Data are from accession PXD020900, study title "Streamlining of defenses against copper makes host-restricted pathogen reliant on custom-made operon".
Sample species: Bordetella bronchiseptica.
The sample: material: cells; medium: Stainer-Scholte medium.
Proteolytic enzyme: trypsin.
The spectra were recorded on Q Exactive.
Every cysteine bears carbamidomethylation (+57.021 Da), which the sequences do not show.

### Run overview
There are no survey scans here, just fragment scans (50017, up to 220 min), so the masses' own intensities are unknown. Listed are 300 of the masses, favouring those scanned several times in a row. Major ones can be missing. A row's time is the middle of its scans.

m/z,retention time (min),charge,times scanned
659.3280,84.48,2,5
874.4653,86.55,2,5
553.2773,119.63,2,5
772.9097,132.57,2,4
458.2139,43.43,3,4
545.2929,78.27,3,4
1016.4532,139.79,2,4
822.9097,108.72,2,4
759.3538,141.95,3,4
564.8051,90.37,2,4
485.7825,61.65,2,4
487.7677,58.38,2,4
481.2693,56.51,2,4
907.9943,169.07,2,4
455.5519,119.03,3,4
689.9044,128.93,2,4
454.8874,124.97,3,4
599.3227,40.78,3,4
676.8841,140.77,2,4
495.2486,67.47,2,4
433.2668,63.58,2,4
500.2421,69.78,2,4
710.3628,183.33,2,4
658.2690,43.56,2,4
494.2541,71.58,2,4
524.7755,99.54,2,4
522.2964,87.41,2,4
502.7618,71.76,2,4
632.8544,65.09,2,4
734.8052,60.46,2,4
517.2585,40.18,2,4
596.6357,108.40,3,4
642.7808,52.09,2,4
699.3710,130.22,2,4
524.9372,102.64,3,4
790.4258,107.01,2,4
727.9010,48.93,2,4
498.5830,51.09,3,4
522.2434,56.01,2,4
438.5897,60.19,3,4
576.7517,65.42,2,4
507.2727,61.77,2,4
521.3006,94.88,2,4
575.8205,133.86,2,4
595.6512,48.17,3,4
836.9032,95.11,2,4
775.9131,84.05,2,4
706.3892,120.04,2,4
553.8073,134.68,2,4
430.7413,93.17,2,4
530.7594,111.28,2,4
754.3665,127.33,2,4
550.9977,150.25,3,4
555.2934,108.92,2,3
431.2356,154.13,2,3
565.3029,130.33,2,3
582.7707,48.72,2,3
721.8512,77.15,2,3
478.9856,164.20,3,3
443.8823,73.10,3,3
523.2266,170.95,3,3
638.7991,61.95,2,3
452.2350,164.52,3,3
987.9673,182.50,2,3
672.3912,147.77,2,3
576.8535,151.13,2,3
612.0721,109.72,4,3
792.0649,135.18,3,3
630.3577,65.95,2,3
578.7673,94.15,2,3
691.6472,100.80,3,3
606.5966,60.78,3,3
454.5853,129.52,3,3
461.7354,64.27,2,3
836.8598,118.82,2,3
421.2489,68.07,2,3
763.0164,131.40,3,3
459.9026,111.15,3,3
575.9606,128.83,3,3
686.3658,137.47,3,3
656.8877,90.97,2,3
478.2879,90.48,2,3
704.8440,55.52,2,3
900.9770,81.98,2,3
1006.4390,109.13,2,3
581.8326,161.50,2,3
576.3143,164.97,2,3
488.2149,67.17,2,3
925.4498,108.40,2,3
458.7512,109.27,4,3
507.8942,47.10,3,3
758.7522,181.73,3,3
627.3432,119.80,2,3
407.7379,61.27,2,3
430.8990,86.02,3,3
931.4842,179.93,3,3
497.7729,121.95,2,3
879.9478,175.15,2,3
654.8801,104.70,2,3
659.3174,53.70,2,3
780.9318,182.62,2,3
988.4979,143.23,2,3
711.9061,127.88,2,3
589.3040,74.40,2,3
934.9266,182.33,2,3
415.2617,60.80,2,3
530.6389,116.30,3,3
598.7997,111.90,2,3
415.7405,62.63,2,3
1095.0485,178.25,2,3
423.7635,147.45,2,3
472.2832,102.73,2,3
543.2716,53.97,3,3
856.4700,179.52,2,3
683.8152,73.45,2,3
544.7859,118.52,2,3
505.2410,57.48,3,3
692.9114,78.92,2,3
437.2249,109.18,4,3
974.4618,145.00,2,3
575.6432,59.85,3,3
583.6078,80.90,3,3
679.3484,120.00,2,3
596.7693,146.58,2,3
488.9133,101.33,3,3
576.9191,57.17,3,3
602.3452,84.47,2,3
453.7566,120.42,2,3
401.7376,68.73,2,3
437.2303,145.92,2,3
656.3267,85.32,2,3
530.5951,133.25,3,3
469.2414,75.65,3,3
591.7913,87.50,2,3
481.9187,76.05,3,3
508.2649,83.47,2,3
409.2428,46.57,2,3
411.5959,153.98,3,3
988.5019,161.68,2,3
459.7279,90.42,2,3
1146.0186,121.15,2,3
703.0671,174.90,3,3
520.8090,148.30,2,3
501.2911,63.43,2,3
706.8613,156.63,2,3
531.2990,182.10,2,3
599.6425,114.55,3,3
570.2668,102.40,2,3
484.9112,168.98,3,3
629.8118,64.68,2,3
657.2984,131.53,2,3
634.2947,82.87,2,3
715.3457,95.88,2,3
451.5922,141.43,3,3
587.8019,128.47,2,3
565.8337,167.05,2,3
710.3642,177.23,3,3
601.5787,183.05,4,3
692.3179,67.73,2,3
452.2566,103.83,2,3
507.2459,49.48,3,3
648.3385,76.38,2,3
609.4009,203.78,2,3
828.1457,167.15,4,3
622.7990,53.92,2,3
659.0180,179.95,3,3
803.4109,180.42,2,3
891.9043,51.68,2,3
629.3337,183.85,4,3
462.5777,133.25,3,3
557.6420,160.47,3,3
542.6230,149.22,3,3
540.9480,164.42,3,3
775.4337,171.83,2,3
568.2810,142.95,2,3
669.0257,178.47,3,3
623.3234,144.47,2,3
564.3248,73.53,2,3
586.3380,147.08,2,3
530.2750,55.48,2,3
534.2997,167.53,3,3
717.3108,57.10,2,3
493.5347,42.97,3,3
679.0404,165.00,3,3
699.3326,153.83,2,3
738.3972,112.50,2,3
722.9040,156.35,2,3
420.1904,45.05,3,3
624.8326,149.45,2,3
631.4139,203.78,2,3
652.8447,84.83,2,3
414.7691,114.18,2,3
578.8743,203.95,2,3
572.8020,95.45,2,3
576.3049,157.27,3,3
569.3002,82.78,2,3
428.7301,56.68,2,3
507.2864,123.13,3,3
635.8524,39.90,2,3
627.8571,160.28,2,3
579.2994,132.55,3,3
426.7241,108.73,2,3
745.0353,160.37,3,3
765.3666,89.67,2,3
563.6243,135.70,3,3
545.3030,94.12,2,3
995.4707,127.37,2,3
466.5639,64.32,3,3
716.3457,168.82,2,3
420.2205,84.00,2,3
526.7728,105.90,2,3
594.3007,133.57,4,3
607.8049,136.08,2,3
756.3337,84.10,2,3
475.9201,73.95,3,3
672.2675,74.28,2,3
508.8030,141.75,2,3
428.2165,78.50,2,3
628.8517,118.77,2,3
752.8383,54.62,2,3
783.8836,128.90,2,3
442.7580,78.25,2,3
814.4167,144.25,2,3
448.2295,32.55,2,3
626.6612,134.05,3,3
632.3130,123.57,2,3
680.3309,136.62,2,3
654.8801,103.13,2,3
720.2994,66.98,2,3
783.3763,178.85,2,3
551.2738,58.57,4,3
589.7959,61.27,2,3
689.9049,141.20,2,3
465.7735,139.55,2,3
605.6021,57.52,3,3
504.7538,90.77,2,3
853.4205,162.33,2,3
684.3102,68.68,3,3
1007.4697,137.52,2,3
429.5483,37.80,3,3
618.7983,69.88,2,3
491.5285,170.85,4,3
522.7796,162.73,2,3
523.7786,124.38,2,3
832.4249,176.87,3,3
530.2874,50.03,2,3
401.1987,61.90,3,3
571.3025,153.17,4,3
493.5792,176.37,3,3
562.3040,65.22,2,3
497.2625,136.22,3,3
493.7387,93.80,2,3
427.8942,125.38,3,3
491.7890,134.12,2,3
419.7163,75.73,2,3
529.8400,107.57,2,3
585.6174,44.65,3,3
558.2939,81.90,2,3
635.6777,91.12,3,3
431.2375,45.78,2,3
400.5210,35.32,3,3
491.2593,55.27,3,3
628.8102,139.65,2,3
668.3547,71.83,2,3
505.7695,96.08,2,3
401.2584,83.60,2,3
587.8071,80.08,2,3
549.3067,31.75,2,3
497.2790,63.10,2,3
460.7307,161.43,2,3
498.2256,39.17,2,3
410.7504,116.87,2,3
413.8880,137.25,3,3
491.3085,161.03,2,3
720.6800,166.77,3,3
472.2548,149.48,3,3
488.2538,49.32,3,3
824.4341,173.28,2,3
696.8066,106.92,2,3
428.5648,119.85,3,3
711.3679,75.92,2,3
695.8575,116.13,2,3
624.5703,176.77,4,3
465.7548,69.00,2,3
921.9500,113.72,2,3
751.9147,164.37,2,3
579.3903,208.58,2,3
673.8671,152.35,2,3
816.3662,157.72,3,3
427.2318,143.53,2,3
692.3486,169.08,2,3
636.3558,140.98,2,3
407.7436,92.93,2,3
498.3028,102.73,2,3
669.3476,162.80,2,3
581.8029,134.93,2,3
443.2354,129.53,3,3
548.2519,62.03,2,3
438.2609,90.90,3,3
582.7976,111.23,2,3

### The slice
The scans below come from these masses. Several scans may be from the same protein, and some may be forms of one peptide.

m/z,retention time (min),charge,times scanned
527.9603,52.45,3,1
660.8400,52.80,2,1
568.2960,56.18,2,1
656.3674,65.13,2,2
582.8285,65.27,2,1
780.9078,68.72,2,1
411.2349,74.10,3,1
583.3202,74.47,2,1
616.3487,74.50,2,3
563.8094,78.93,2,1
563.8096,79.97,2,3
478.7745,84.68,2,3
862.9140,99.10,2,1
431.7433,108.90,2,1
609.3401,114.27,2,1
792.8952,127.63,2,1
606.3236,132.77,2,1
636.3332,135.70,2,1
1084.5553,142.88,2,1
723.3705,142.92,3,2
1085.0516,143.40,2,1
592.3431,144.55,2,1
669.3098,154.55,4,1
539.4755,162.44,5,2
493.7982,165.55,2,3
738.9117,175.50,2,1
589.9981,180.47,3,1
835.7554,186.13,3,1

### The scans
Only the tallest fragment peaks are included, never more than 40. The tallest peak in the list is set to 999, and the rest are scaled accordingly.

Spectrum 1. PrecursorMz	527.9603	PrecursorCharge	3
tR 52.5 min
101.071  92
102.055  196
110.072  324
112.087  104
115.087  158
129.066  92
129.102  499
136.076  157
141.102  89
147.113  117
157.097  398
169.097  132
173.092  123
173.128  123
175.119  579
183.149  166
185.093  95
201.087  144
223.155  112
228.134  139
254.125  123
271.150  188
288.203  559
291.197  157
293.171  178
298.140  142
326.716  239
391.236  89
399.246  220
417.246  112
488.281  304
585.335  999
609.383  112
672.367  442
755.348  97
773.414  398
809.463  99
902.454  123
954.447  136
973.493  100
Proposed sequence: NRKPLAETSPAEIR
Probability correct: 99%
Assigned peaks: y5 at 585.335, y1 at 175.119, y2 at 288.203, y6 at 672.367, internal-SP-CO at 157.097, y7 at 773.414, y4 at 488.281, b3 at 399.246, E immonium at 102.055, b2 at 271.150, y5^2 at 293.171, internal-AE at 201.087, internal-PAE at 298.140, internal-PA at 169.097, internal-AE-CO at 173.092, b2-NH3 at 254.125, y8 at 902.454, y3 at 417.246, b5 at 609.383, R-NH3 immonium at 112.087, y9 at 973.493, b7 at 809.463, internal-SP at 185.093, internal-PA-CO at 141.102

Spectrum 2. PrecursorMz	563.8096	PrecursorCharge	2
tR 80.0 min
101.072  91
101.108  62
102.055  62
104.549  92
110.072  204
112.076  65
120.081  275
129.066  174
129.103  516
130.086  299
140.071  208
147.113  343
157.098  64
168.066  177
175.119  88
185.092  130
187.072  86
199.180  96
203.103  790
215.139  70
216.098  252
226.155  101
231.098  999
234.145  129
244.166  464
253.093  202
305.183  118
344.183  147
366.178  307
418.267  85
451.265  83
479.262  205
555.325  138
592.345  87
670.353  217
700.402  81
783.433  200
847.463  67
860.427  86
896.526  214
Proposed sequence: TELIDHIASK
Probability correct: 99%
Assigned peaks: b2 at 231.098, a2 at 203.103, y1-H2O at 129.103, y1 at 147.113, internal-IDH at 366.178, y1-NH3 at 130.086, y6 at 670.353, y8 at 896.526, internal-LIDH at 479.262, H immonium at 110.072, internal-DH at 253.093, y7 at 783.433, b3 at 344.183, y5 at 555.325, y2 at 234.145, y3 at 305.183, y4 at 418.267, K immonium at 101.108, E immonium at 102.055

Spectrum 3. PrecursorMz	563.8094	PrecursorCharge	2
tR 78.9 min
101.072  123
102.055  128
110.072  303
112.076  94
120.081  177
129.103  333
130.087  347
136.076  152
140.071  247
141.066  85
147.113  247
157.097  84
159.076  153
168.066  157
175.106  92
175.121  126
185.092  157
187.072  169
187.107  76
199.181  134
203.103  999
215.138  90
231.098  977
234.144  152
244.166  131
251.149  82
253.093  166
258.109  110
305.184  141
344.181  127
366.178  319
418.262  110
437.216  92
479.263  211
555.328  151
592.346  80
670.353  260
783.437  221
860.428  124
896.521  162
The same precursor as scan 2. Shared peaks include that scan's y1, y2, y3, y4, y5, y6, y7 and y8.
Proposed sequence: TELIDHIASK
Probability correct: 99%
Assigned peaks: a2 at 203.103, b2 at 231.098, y1-NH3 at 130.087, y1-H2O at 129.103, internal-IDH at 366.178, H immonium at 110.072, y6 at 670.353, y1 at 147.113, y7 at 783.437, internal-LIDH at 479.263, internal-DH at 253.093, y8 at 896.521, internal-AS at 159.076, y2 at 234.144, y5 at 555.328, y3 at 305.184, E immonium at 102.055, b3 at 344.181, y4 at 418.262, internal-DHIA at 437.216, internal-AS-H2O at 141.066, internal-HI at 251.149

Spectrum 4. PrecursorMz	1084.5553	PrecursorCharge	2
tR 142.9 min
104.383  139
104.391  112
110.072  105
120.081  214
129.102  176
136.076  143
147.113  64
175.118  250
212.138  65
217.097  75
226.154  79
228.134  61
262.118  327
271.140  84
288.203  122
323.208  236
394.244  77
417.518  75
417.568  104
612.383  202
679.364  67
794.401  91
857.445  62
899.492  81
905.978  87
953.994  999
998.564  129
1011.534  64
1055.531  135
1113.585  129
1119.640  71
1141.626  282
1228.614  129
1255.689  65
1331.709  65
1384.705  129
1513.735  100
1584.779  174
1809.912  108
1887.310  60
Proposed sequence: FNPPKAEGVDDVTGEPLVQR
Probability correct: 99%
Assigned peaks: y18^2 at 953.994, b2 at 262.118, y1 at 175.118, internal-PPK at 323.208, F immonium at 120.081, y5 at 612.383, y15 at 1584.779, y9 at 998.564, y10 at 1113.585, y11 at 1228.614, y13 at 1384.705, y17 at 1809.912, y14 at 1513.735, y8 at 899.492, internal-PK at 226.154, internal-PPKA at 394.244, internal-VQ at 228.134

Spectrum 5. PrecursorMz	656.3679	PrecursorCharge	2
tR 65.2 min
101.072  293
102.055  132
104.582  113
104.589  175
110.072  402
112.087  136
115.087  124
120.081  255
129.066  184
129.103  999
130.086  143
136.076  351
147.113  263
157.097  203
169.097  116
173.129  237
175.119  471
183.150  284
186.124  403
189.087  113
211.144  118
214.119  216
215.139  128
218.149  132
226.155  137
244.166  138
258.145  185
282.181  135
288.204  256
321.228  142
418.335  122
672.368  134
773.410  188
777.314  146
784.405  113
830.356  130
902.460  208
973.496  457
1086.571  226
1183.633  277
Compared with scan 1, the neutral mass is about 270.14 Da lighter. The peaks in common include scan 1's y1, y2, y6, y7, y8 and y9.
Proposed sequence: KPLAETSPAEIR
Probability correct: 99%
Assigned peaks: y1 at 175.119, y9 at 973.496, y11 at 1183.633, y2 at 288.204, y10 at 1086.571, y8 at 902.460, y7 at 773.410, b3-H2O at 321.228, b2 at 226.155, R-NH3 immonium at 112.087, internal-PLA at 282.181, y6 at 672.368, E immonium at 102.055

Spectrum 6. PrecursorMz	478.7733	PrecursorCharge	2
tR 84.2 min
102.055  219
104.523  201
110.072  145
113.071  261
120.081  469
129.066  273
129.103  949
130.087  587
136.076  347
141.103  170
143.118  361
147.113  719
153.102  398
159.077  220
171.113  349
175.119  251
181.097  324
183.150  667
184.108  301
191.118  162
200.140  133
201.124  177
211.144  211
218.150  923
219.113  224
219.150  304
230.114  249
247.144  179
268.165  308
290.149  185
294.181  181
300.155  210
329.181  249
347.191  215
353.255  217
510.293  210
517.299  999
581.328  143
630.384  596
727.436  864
Proposed sequence: AGTPLGLEAK
Probability correct: 99%
Assigned peaks: y5 at 517.299, y1-H2O at 129.103, y2 at 218.150, y7 at 727.436, y1 at 147.113, internal-PL-CO at 183.150, y6 at 630.384, y1-NH3 at 130.087, internal-LG-CO at 143.118, internal-LG at 171.113, internal-PLG at 268.165, b2 at 129.066, b3 at 230.114, y3-H2O at 329.181, internal-GT at 159.077, E immonium at 102.055, y3 at 347.191, internal-PL at 211.144, internal-GLE at 300.155, internal-PLGLE at 510.293, y2-NH3 at 201.124, internal-PLGLEA at 581.328, y2-H2O at 200.140

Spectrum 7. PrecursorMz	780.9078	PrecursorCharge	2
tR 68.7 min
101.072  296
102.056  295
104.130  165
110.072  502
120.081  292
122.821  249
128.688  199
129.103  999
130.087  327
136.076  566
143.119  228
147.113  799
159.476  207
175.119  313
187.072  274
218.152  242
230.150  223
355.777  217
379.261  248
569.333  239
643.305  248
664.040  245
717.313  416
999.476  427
Proposed sequence: none found

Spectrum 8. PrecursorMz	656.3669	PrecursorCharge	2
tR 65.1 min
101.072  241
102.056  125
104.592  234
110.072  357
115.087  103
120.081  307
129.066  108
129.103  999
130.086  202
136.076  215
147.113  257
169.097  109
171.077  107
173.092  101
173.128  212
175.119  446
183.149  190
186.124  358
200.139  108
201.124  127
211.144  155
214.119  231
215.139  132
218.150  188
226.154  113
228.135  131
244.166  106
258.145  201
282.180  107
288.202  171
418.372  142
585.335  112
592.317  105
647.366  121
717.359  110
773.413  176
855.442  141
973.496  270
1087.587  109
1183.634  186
Same precursor as scan 5 and at about the same time. The peaks in common include scan 5's b2, y1, y2, y7, y9 and y11.
Proposed sequence: KPLAETSPAEIR
Probability correct: 99%
Assigned peaks: y1 at 175.119, y9 at 973.496, y11 at 1183.634, y7 at 773.413, y2 at 288.202, E immonium at 102.056, p-H2O^2 at 647.366, b2 at 226.154, y5 at 585.335, internal-PLA at 282.180, y11^2 at 592.317

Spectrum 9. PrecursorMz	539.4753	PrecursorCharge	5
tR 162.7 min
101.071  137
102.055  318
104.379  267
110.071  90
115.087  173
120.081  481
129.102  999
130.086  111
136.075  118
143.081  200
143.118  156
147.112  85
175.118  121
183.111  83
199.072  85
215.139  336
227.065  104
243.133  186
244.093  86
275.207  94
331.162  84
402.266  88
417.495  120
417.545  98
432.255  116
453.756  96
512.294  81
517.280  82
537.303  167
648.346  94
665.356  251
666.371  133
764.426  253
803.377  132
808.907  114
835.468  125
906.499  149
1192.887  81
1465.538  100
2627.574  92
Proposed sequence: unassigned

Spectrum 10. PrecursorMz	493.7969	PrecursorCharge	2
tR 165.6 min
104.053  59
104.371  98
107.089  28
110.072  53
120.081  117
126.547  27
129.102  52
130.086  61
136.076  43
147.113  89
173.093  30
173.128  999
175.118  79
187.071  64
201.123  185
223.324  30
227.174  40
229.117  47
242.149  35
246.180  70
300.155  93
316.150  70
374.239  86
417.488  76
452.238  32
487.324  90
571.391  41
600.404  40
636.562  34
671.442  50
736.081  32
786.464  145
Proposed sequence: SLDALIGAVK
Probability correct: 99%
Assigned peaks: a2 at 173.128, b2 at 201.123, y8 at 786.464, internal-LDA at 300.155, y5 at 487.324, y1 at 147.113, y4 at 374.239, y2 at 246.180, b3 at 316.150, internal-DA at 187.071, y1-NH3 at 130.086, y1-H2O at 129.102, y7 at 671.442, internal-LD at 229.117, internal-LI at 227.174, y6 at 600.404, internal-IGA at 242.149

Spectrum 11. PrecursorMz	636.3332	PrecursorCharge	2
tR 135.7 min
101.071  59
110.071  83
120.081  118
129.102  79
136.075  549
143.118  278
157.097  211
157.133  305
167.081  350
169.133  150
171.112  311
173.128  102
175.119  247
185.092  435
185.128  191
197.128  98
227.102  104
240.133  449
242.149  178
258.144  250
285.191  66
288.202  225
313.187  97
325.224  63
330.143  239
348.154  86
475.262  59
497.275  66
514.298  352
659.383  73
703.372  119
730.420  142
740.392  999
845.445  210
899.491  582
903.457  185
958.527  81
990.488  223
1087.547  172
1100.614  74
Proposed sequence: unknown
Part of the spectrum fits: LAGAIDAAIAQTR, charge 2, m/z 635.86; its peaks: y1 at 175.119, b2 at 185.128, b3 at 242.149, b4 at 313.187, y4 at 475.262, y6 at 659.383, y7 at 730.420, y8 at 845.445, y9 at 958.527

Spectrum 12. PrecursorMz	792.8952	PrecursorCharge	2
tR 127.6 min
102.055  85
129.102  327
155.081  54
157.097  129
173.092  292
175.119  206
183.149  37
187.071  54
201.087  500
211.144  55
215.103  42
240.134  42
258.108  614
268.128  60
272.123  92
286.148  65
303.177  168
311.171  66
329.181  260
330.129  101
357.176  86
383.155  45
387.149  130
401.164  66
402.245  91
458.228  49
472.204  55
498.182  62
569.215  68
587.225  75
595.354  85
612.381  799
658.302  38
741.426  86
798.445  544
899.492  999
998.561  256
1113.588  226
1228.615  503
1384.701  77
Relative to scan 4, the neutral mass is about 583.32 Da lighter. Recurring here: that scan's y1, y5, y8, y9, y10, y11 and y13.
Proposed sequence: AEGVDDVTGEPLVQR
Probability correct: 99%
Assigned peaks: y8 at 899.492, y5 at 612.381, b3 at 258.108, y7 at 798.445, y11 at 1228.615, b2 at 201.087, internal-GV-CO at 129.102, a2 at 173.092, a4 at 329.181, y9 at 998.561, y10 at 1113.588, y1 at 175.119, y2 at 303.177, internal-GVDD at 387.149, internal-GV at 157.097, internal-VDD at 330.129, internal-GVD at 272.123, y3 at 402.245, y6 at 741.426, b4 at 357.176, E immonium at 102.055, y5-NH3 at 595.354, y13 at 1384.701, b6 at 587.225, b6-H2O at 569.215, internal-EGVD at 401.164, y2-NH3 at 286.148, internal-PL at 211.144, b5 at 472.204, internal-EG at 187.071, internal-VD at 215.103, internal-PL-CO at 183.149

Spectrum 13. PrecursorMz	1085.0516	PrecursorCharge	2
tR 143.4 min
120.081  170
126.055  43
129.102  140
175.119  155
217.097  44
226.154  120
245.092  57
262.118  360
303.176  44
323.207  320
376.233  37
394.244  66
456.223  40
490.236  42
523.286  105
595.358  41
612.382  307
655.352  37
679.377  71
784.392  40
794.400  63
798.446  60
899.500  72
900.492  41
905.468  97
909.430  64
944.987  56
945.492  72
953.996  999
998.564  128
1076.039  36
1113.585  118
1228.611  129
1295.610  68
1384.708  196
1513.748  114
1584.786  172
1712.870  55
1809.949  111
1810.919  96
Proposed sequence: FNPPKAEGVDDVTGEPLVQR selected as M+1
Probability correct: 99%
Assigned peaks: y18^2 at 953.996, b2 at 262.118, internal-PPK at 323.207, y5 at 612.382, y13 at 1384.708, y15 at 1584.786, F immonium at 120.081, y1 at 175.119, y11 at 1228.611, y9 at 998.564, internal-PK at 226.154, y10 at 1113.585, y14 at 1513.748, y17 at 1809.949, internal-PPKAE at 523.286, y17^2 at 905.468, y8 at 899.500, y18-NH3^2 at 945.492, internal-PPKA at 394.244, y7 at 798.446, b2-NH3 at 245.092, y18-H2O^2 at 944.987, y16 at 1712.870, y2 at 303.176, y5-NH3 at 595.358, b7 at 784.392, b4 at 456.223, b6 at 655.352, p-NH3^2 at 1076.039

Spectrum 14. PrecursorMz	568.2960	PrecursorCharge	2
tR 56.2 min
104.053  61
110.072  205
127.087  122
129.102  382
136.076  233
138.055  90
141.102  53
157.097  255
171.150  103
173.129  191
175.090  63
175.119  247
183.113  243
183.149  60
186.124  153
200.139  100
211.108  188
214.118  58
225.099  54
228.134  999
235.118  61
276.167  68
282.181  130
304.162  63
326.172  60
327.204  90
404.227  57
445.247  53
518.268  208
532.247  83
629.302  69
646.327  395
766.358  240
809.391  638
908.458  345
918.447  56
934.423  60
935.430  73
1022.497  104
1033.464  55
Proposed sequence: LNVYQNQTR
Probability correct: 99%
Assigned peaks: b2 at 228.134, y6 at 809.391, y5 at 646.327, y7 at 908.458, y1 at 175.119, Y immonium at 136.076, y4 at 518.268, b2-NH3 at 211.108, internal-NV-CO at 186.124, y8 at 1022.497, a2 at 200.139, b3 at 327.204, y5-NH3 at 629.302, y2 at 276.167, internal-NV at 214.118, y3 at 404.227

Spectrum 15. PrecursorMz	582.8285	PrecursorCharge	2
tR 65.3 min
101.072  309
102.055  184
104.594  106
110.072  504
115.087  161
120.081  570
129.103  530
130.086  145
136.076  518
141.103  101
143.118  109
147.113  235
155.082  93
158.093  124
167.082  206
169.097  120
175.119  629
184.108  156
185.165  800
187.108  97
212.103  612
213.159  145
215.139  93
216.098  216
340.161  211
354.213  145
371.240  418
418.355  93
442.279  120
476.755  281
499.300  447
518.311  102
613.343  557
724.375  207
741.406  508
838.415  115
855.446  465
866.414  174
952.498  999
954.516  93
Proposed sequence: VLPNQNGAPVR
Probability correct: 99%
Assigned peaks: y9 at 952.498, a2 at 185.165, y1 at 175.119, internal-PN at 212.103, y6 at 613.343, y7 at 741.406, y8 at 855.446, y5 at 499.300, y3 at 371.240, Q immonium at 101.072, y9^2 at 476.755, internal-PNQ at 340.161, y7-NH3 at 724.375, internal-PN-CO at 184.108, y3-NH3 at 354.213, b2 at 213.159, y1-NH3 at 158.093, y4 at 442.279, internal-AP at 169.097, y8-NH3 at 838.415, internal-AP-CO at 141.103

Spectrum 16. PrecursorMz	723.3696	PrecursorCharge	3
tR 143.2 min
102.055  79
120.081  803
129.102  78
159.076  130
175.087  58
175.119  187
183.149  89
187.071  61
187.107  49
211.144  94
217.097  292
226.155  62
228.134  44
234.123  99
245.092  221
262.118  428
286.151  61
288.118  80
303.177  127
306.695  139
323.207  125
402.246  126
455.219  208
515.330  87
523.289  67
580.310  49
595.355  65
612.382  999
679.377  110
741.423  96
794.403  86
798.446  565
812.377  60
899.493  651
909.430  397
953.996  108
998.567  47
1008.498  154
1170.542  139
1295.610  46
The same neutral mass as scan 4, in a different charge state and at about the same time. The peaks in common include that scan's b2, y1, y5, y8, y9 and y18^2.
Proposed sequence: FNPPKAEGVDDVTGEPLVQR
Probability correct: 99%
Assigned peaks: y5 at 612.382, F immonium at 120.081, y8 at 899.493, y7 at 798.446, b2 at 262.118, b2-NH3 at 245.092, y1 at 175.119, y5^2 at 306.695, b11 at 1170.542, internal-TG at 159.076, y2 at 303.177, y3 at 402.246, internal-PPK at 323.207, y18^2 at 953.996, a2 at 234.123, y6 at 741.423, internal-PL at 211.144, internal-PL-CO at 183.149, y4 at 515.330, internal-TGE at 288.118, E immonium at 102.055, internal-PPKAE at 523.289, y5-NH3 at 595.355, internal-PK at 226.155, internal-EG at 187.071, y2-NH3 at 286.151, internal-PPKAEG at 580.310, y9 at 998.567, internal-VQ at 228.134

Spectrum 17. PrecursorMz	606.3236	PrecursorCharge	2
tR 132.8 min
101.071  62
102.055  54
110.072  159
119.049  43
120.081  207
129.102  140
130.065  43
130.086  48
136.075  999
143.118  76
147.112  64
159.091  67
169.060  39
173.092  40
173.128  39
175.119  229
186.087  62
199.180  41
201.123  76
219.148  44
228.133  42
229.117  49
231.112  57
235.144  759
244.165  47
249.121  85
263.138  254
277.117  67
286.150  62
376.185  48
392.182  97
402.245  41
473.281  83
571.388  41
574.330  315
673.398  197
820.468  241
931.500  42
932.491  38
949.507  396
Proposed sequence: YVEFVTAVQR
Probability correct: 99%
Assigned peaks: Y immonium at 136.075, a2 at 235.144, y8 at 949.507, y5 at 574.330, b2 at 263.138, y7 at 820.468, y1 at 175.119, F immonium at 120.081, y6 at 673.398, b3 at 392.182, internal-EF-CO at 249.121, y4 at 473.281, internal-VT at 201.123, internal-EF at 277.117, y2-NH3 at 286.150, Q immonium at 101.071, E immonium at 102.055, internal-VE at 229.117, internal-VEF at 376.185, y8-H2O at 931.500, internal-VQ at 228.133, y3 at 402.245, internal-TA at 173.092, internal-VT-CO at 173.128, y8-NH3 at 932.491

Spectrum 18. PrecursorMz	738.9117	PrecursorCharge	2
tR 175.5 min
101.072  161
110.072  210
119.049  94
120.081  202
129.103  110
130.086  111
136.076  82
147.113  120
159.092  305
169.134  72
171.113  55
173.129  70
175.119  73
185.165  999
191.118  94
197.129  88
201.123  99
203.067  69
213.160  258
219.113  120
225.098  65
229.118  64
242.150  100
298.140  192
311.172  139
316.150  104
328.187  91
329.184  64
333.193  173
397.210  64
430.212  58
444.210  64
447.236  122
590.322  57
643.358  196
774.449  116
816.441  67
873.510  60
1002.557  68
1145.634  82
Proposed sequence: FALSGQVALVTGSAR
Probability correct: 99%
Assigned peaks: F immonium at 120.081, y3 at 333.193, Q immonium at 101.072, b2 at 219.113, y8 at 774.449, a2 at 191.118, y12 at 1145.634, y1 at 175.119, y9 at 873.510, y6 at 590.322

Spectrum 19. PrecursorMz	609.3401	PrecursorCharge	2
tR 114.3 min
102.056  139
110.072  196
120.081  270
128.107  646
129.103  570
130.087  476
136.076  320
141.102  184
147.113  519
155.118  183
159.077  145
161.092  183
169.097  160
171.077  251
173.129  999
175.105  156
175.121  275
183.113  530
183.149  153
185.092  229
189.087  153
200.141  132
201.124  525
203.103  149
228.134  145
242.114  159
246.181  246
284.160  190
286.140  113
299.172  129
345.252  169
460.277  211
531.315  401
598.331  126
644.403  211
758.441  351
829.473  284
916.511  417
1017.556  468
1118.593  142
Proposed sequence: VTTSANLADVVK
Probability correct: 99%
Assigned peaks: a2 at 173.129, y1-H2O at 129.103, b2-H2O at 183.113, b2 at 201.124, y1 at 147.113, y1-NH3 at 130.087, y10 at 1017.556, y9 at 916.511, y5 at 531.315, y7 at 758.441, y8 at 829.473, internal-TS-H2O at 171.077, y2 at 246.181, internal-TT-H2O at 185.092, y4 at 460.277, y6 at 644.403, b3-H2O at 284.160, internal-TS-CO at 161.092, y3 at 345.252, internal-TS at 189.087, internal-TT at 203.103, internal-NL at 228.134, internal-SA at 159.077, y11 at 1118.593, internal-NL-CO at 200.141, internal-ANL at 299.172, internal-ADV at 286.140

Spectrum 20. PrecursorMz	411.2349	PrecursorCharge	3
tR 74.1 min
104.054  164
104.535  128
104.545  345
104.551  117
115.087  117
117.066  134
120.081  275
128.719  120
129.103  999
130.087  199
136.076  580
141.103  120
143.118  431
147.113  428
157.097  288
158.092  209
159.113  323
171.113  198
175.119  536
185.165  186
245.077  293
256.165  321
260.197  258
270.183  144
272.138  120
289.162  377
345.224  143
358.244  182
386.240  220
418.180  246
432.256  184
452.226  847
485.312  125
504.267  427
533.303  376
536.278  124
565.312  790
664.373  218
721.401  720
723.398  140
Proposed sequence: KISGVGSVDEIK
Probability correct: 90%
Assigned peaks: y1-H2O at 129.103, y1 at 147.113, y4 at 504.267, y2 at 260.197, b4 at 386.240, y1-NH3 at 130.087, a4 at 358.244, b5 at 485.312

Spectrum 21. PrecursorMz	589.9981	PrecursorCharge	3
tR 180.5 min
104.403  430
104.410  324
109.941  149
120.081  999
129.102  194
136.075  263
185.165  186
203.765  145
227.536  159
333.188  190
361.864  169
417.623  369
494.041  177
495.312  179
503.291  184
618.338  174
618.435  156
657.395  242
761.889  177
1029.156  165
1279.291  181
Proposed sequence: KGGTVTLVGFGTFAVSAR
Probability correct: 60%
Assigned peaks: F immonium at 120.081, b7 at 657.395, y3 at 333.188, y5 at 503.291

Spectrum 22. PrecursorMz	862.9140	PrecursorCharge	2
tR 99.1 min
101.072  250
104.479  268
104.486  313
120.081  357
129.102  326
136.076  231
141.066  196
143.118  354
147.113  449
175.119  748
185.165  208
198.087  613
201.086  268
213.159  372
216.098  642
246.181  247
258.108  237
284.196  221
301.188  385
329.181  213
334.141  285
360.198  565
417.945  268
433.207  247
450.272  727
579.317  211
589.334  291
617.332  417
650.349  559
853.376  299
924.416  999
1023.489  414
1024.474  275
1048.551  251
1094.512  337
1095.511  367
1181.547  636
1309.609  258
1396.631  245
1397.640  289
Proposed sequence: ASGLSQSAVASYENGQR
Probability correct: 99%
Assigned peaks: y8 at 924.416, y1 at 175.119, b3 at 216.098, y11 at 1181.547, b3-H2O at 198.087, y3 at 360.198, y9 at 1023.489, a4 at 301.188, y10 iso1 at 1095.511, y10 at 1094.512, y7 at 853.376, y13 iso1 at 1397.640, y12 at 1309.609, Q immonium at 101.072, y13 at 1396.631, Y immonium at 136.076, b4 at 329.181, b2-H2O at 141.066

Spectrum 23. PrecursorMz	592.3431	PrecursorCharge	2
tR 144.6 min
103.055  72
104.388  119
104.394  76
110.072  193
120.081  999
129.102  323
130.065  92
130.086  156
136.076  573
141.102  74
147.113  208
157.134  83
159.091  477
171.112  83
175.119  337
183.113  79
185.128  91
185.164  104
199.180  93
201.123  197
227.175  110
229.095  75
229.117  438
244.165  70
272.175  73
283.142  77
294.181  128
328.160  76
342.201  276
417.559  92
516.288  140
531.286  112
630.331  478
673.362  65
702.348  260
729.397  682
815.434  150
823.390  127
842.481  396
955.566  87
Proposed sequence: LDILVNNVGAR
Probability correct: 99%
Assigned peaks: y7 at 729.397, y6 at 630.331, b2 at 229.117, y8 at 842.481, y1 at 175.119, b3 at 342.201, a2 at 201.123, y5 at 516.288, y9 at 955.566, internal-VNN at 328.160

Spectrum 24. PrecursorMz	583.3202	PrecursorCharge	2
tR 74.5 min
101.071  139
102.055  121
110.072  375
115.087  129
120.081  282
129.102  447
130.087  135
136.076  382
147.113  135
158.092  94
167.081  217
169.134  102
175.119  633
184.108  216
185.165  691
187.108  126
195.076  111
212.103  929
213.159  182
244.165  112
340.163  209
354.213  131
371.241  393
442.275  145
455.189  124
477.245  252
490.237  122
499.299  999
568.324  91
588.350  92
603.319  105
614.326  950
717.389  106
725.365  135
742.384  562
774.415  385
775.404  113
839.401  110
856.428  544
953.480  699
Against scan 15, this peptide measures about 0.98 Da heavier. Shared peaks include that scan's b2, y1, y3, y4 and y5. Moved by the same mass, divided by the ion's charge: that scan's y6 to 614.326, y7 to 742.384, y8 to 856.428, y9 to 953.480, y9^2 to 477.245.
Proposed sequence: VLPNQN[+0.9840]GAPVR
Probability correct: 99%
Assigned peaks: y5 at 499.299, y6 at 614.326, internal-PN at 212.103, y9 at 953.480, a2 at 185.165, y1 at 175.119, y7 at 742.384, y8 at 856.428, y3 at 371.241, y9^2 at 477.245, internal-PN-CO at 184.108, internal-PNQ at 340.163, b2 at 213.159, y4 at 442.275, Q immonium at 101.071, y7-NH3 at 725.365, y3-NH3 at 354.213, internal-PNQN[+0.9840] at 455.189, y8-NH3 at 839.401, y1-NH3 at 158.092

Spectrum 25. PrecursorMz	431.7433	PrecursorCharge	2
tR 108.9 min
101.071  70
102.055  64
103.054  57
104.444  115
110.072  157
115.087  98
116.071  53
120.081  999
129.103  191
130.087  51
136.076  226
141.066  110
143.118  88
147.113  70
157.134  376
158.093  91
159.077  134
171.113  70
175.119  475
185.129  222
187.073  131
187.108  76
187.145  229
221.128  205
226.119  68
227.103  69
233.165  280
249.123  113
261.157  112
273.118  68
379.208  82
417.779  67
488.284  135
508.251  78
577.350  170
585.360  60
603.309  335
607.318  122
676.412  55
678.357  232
Proposed sequence: ALAVEFGR
Probability correct: 99%
Assigned peaks: F immonium at 120.081, y1 at 175.119, a2 at 157.134, y6 at 678.357, b2 at 185.129, y5 at 607.318, y1-NH3 at 158.093, internal-AV-CO at 143.118, y3 at 379.208, y4 at 508.251, internal-AV at 171.113, E immonium at 102.055

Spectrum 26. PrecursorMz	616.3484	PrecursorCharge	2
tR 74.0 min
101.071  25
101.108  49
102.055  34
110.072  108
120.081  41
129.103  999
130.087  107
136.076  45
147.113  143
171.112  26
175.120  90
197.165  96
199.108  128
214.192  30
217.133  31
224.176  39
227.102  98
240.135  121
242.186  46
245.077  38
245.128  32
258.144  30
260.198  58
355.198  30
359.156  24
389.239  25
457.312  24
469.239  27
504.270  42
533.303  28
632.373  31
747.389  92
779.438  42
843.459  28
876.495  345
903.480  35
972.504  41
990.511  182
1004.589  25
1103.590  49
Same neutral mass as scan 20, in a different charge state and at about the same time. Recurring here: scan 20's y1, y2 and y4.
Proposed sequence: KISGVGSVDEIK
Probability correct: 99%
Assigned peaks: y1-H2O at 129.103, y10 at 990.511, y1 at 147.113, internal-ISG-H2O at 240.135, y1-NH3 at 130.087, y7 at 747.389, y2 at 260.198, a1 at 101.108, y11 at 1103.590, b2 at 242.186, y4 at 504.270, b10 at 972.504, b2-H2O at 224.176, y9 at 903.480, E immonium at 102.055, a2 at 214.192, internal-ISG at 258.144, b9 at 843.459, y3 at 389.239, internal-GSVD at 359.156

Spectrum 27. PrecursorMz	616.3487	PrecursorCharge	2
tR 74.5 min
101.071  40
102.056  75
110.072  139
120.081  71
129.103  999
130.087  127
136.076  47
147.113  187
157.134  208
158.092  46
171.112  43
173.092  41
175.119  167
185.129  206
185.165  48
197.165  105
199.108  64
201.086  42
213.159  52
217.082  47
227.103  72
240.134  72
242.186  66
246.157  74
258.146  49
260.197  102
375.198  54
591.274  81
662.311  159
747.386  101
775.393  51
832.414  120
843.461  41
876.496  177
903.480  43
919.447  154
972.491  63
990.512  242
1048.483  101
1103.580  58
The same precursor as scan 26. Shared peaks include that scan's b2, b9, b10, y1, y2, y7, y9 and y10.
Proposed sequence: KISGVGSVDEIK
Probability correct: 99%
Assigned peaks: y1-H2O at 129.103, y10 at 990.512, y1 at 147.113, y1-NH3 at 130.087, y2 at 260.197, y7 at 747.386, E immonium at 102.056, internal-ISG-H2O at 240.134, b2 at 242.186, b10 at 972.491, internal-ISG at 258.146, y9 at 903.480, b9 at 843.461
Looks chimeric with: LAESGLATDEAR, charge 2, m/z 616.81; its peaks: y1 at 175.119, b2 at 185.129, y2 at 246.157, y3 at 375.198, y5 at 591.274, y6 at 662.311, y7 at 775.393, y8 at 832.414, y9 at 919.447

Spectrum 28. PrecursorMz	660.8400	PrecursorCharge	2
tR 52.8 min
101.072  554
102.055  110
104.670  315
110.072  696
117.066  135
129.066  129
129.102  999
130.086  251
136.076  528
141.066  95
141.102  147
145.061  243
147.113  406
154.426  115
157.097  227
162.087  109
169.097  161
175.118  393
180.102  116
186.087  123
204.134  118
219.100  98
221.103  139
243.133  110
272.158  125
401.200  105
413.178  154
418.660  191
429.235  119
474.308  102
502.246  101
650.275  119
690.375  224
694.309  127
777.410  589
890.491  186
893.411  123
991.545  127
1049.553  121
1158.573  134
Proposed sequence: SGQGTISSQSGALK
Probability correct: 90%
Assigned peaks: y1-H2O at 129.102, y8 at 777.410, Q immonium at 101.072, y1 at 147.113, y1-NH3 at 130.086, b2 at 145.061, y7 at 690.375, y9 at 890.491, b5-H2O at 413.178, a2 at 117.066, y10 at 991.545, internal-GTI at 272.158

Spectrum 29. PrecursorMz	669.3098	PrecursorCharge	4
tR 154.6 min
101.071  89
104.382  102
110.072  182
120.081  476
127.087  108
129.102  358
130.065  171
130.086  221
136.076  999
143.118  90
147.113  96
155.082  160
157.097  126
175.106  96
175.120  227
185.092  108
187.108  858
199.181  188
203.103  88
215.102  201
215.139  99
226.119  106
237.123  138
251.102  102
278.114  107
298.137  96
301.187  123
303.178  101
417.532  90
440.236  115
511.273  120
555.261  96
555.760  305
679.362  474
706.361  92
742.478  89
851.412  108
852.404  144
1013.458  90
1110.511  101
Proposed sequence: DVTTYNNYYEFGLDKGDPAAHAGR
Probability correct: 90%
Assigned peaks: Y immonium at 136.076, a2 at 187.108, F immonium at 120.081, y7 at 679.362, y1 at 175.120, b2 at 215.102, H immonium at 110.072, y16^2 at 852.404, y5 at 511.273, y4 at 440.236, y9 at 851.412, internal-TT-H2O at 185.092, internal-YN at 278.114, y3 at 303.178, b3-H2O at 298.137, internal-TT-CO at 175.106, y14^2 at 706.361, internal-TT at 203.103

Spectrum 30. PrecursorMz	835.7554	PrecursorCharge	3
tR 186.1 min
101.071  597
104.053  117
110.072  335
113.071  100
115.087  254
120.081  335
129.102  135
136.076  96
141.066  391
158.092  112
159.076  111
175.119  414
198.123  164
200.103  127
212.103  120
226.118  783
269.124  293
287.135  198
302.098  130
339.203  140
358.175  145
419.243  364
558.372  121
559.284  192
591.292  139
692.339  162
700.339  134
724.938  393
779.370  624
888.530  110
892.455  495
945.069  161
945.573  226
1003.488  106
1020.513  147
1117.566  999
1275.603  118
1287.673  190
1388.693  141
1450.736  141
Proposed sequence: GTQAAFLTQHYGIPQISTGDMLR
Probability correct: 99%
Assigned peaks: y10 at 1117.566, internal-PQ at 226.118, y7 at 779.370, Q immonium at 101.071, y8 at 892.455, y1 at 175.119, b2-H2O at 141.066, y3 at 419.243, F immonium at 120.081, H immonium at 110.072, b3-H2O at 269.124, b3 at 287.135, y10^2 at 559.284, y12 at 1287.673, internal-PQ-CO at 198.123, y6 at 692.339, y9 at 1020.513, b4 at 358.175, y13 at 1450.736, b13 at 1388.693, internal-IPQ at 339.203, y5 at 591.292, internal-QA at 200.103, b12 at 1275.603, M immonium at 104.053, y1-NH3 at 158.092, b2 at 159.076, y9-NH3 at 1003.488, Y immonium at 136.076

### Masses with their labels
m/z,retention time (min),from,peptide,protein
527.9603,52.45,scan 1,NRKPLAETSPAEIR,Gluconate 5-dehydrogenase (A0ABR4REZ2)
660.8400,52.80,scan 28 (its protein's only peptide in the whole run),SGQGTISSQSGALK,osmC (rests on one peptide)
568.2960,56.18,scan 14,LNVYQNQTR,adk
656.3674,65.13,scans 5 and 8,KPLAETSPAEIR,Gluconate 5-dehydrogenase (A0ABR4REZ2)
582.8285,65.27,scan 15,VLPNQNGAPVR,msrP
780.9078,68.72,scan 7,unassigned,-
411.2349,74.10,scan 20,KISGVGSVDEIK,adk
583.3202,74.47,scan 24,VLPNQN[+0.9840]GAPVR,msrP
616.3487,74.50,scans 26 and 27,KISGVGSVDEIK,adk
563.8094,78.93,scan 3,TELIDHIASK,hupB
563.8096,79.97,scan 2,TELIDHIASK,hupB
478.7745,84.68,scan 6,AGTPLGLEAK,adk
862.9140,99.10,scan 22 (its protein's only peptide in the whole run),ASGLSQSAVASYENGQR,Bacteriophage CI repressor protein (A0ABR4R8T0) (rests on one peptide)
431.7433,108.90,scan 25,ALAVEFGR,Gluconate 5-dehydrogenase (A0ABR4REZ2)
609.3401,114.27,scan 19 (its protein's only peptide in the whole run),VTTSANLADVVK,flgI (rests on one peptide)
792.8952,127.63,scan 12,AEGVDDVTGEPLVQR,adk
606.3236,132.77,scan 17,YVEFVTAVQR,msrP
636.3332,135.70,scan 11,unassigned,-
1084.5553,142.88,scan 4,FNPPKAEGVDDVTGEPLVQR,adk
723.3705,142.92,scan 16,FNPPKAEGVDDVTGEPLVQR,adk
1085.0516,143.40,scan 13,FNPPKAEGVDDVTGEPLVQR selected as M+1,adk
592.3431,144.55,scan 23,LDILVNNVGAR,Gluconate 5-dehydrogenase (A0ABR4REZ2)
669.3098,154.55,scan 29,DVTTYNNYYEFGLDKGDPAAHAGR,msrP
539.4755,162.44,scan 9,unassigned,-
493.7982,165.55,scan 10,SLDALIGAVK,hupB
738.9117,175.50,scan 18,FALSGQVALVTGSAR,Gluconate 5-dehydrogenase (A0ABR4REZ2)
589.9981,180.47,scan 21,KGGTVTLVGFGTFAVSAR (uncertain),"hupB, if the peptide is right"
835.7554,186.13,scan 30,GTQAAFLTQHYGIPQISTGDMLR,adk

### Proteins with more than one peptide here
- Scans 1, 5, 8, 18, 23 and 25: 5 peptides of Gluconate 5-dehydrogenase (L490_4796, A0ABR4REZ2). These scans cover residues 10-24, 92-116 and 176-183 of its 259 residues.
- Scans 2, 3 and 10: 2 peptides of DNA-binding protein HU-beta (hupB, A0ABR4RDS1). These scans cover residues 4-13 and 24-33 of its 90 residues. Scan 21 may belong here too.
- Scans 4, 6, 12, 13, 14, 16, 20, 26, 27 and 30: 6 peptides of Adenylate kinase (adk, Q7WKU8). These scans cover residues 14-36, 41-50, 137-156, 168-176 and 198-209 of its 218 residues.
- Scans 15, 17, 24 and 29: 3 peptides of Protein-methionine-sulfoxide reductase catalytic subunit MsrP (msrP, A0A0H3LSH6). These scans cover residues 73-96, 166-175 and 214-224 of its 319 residues.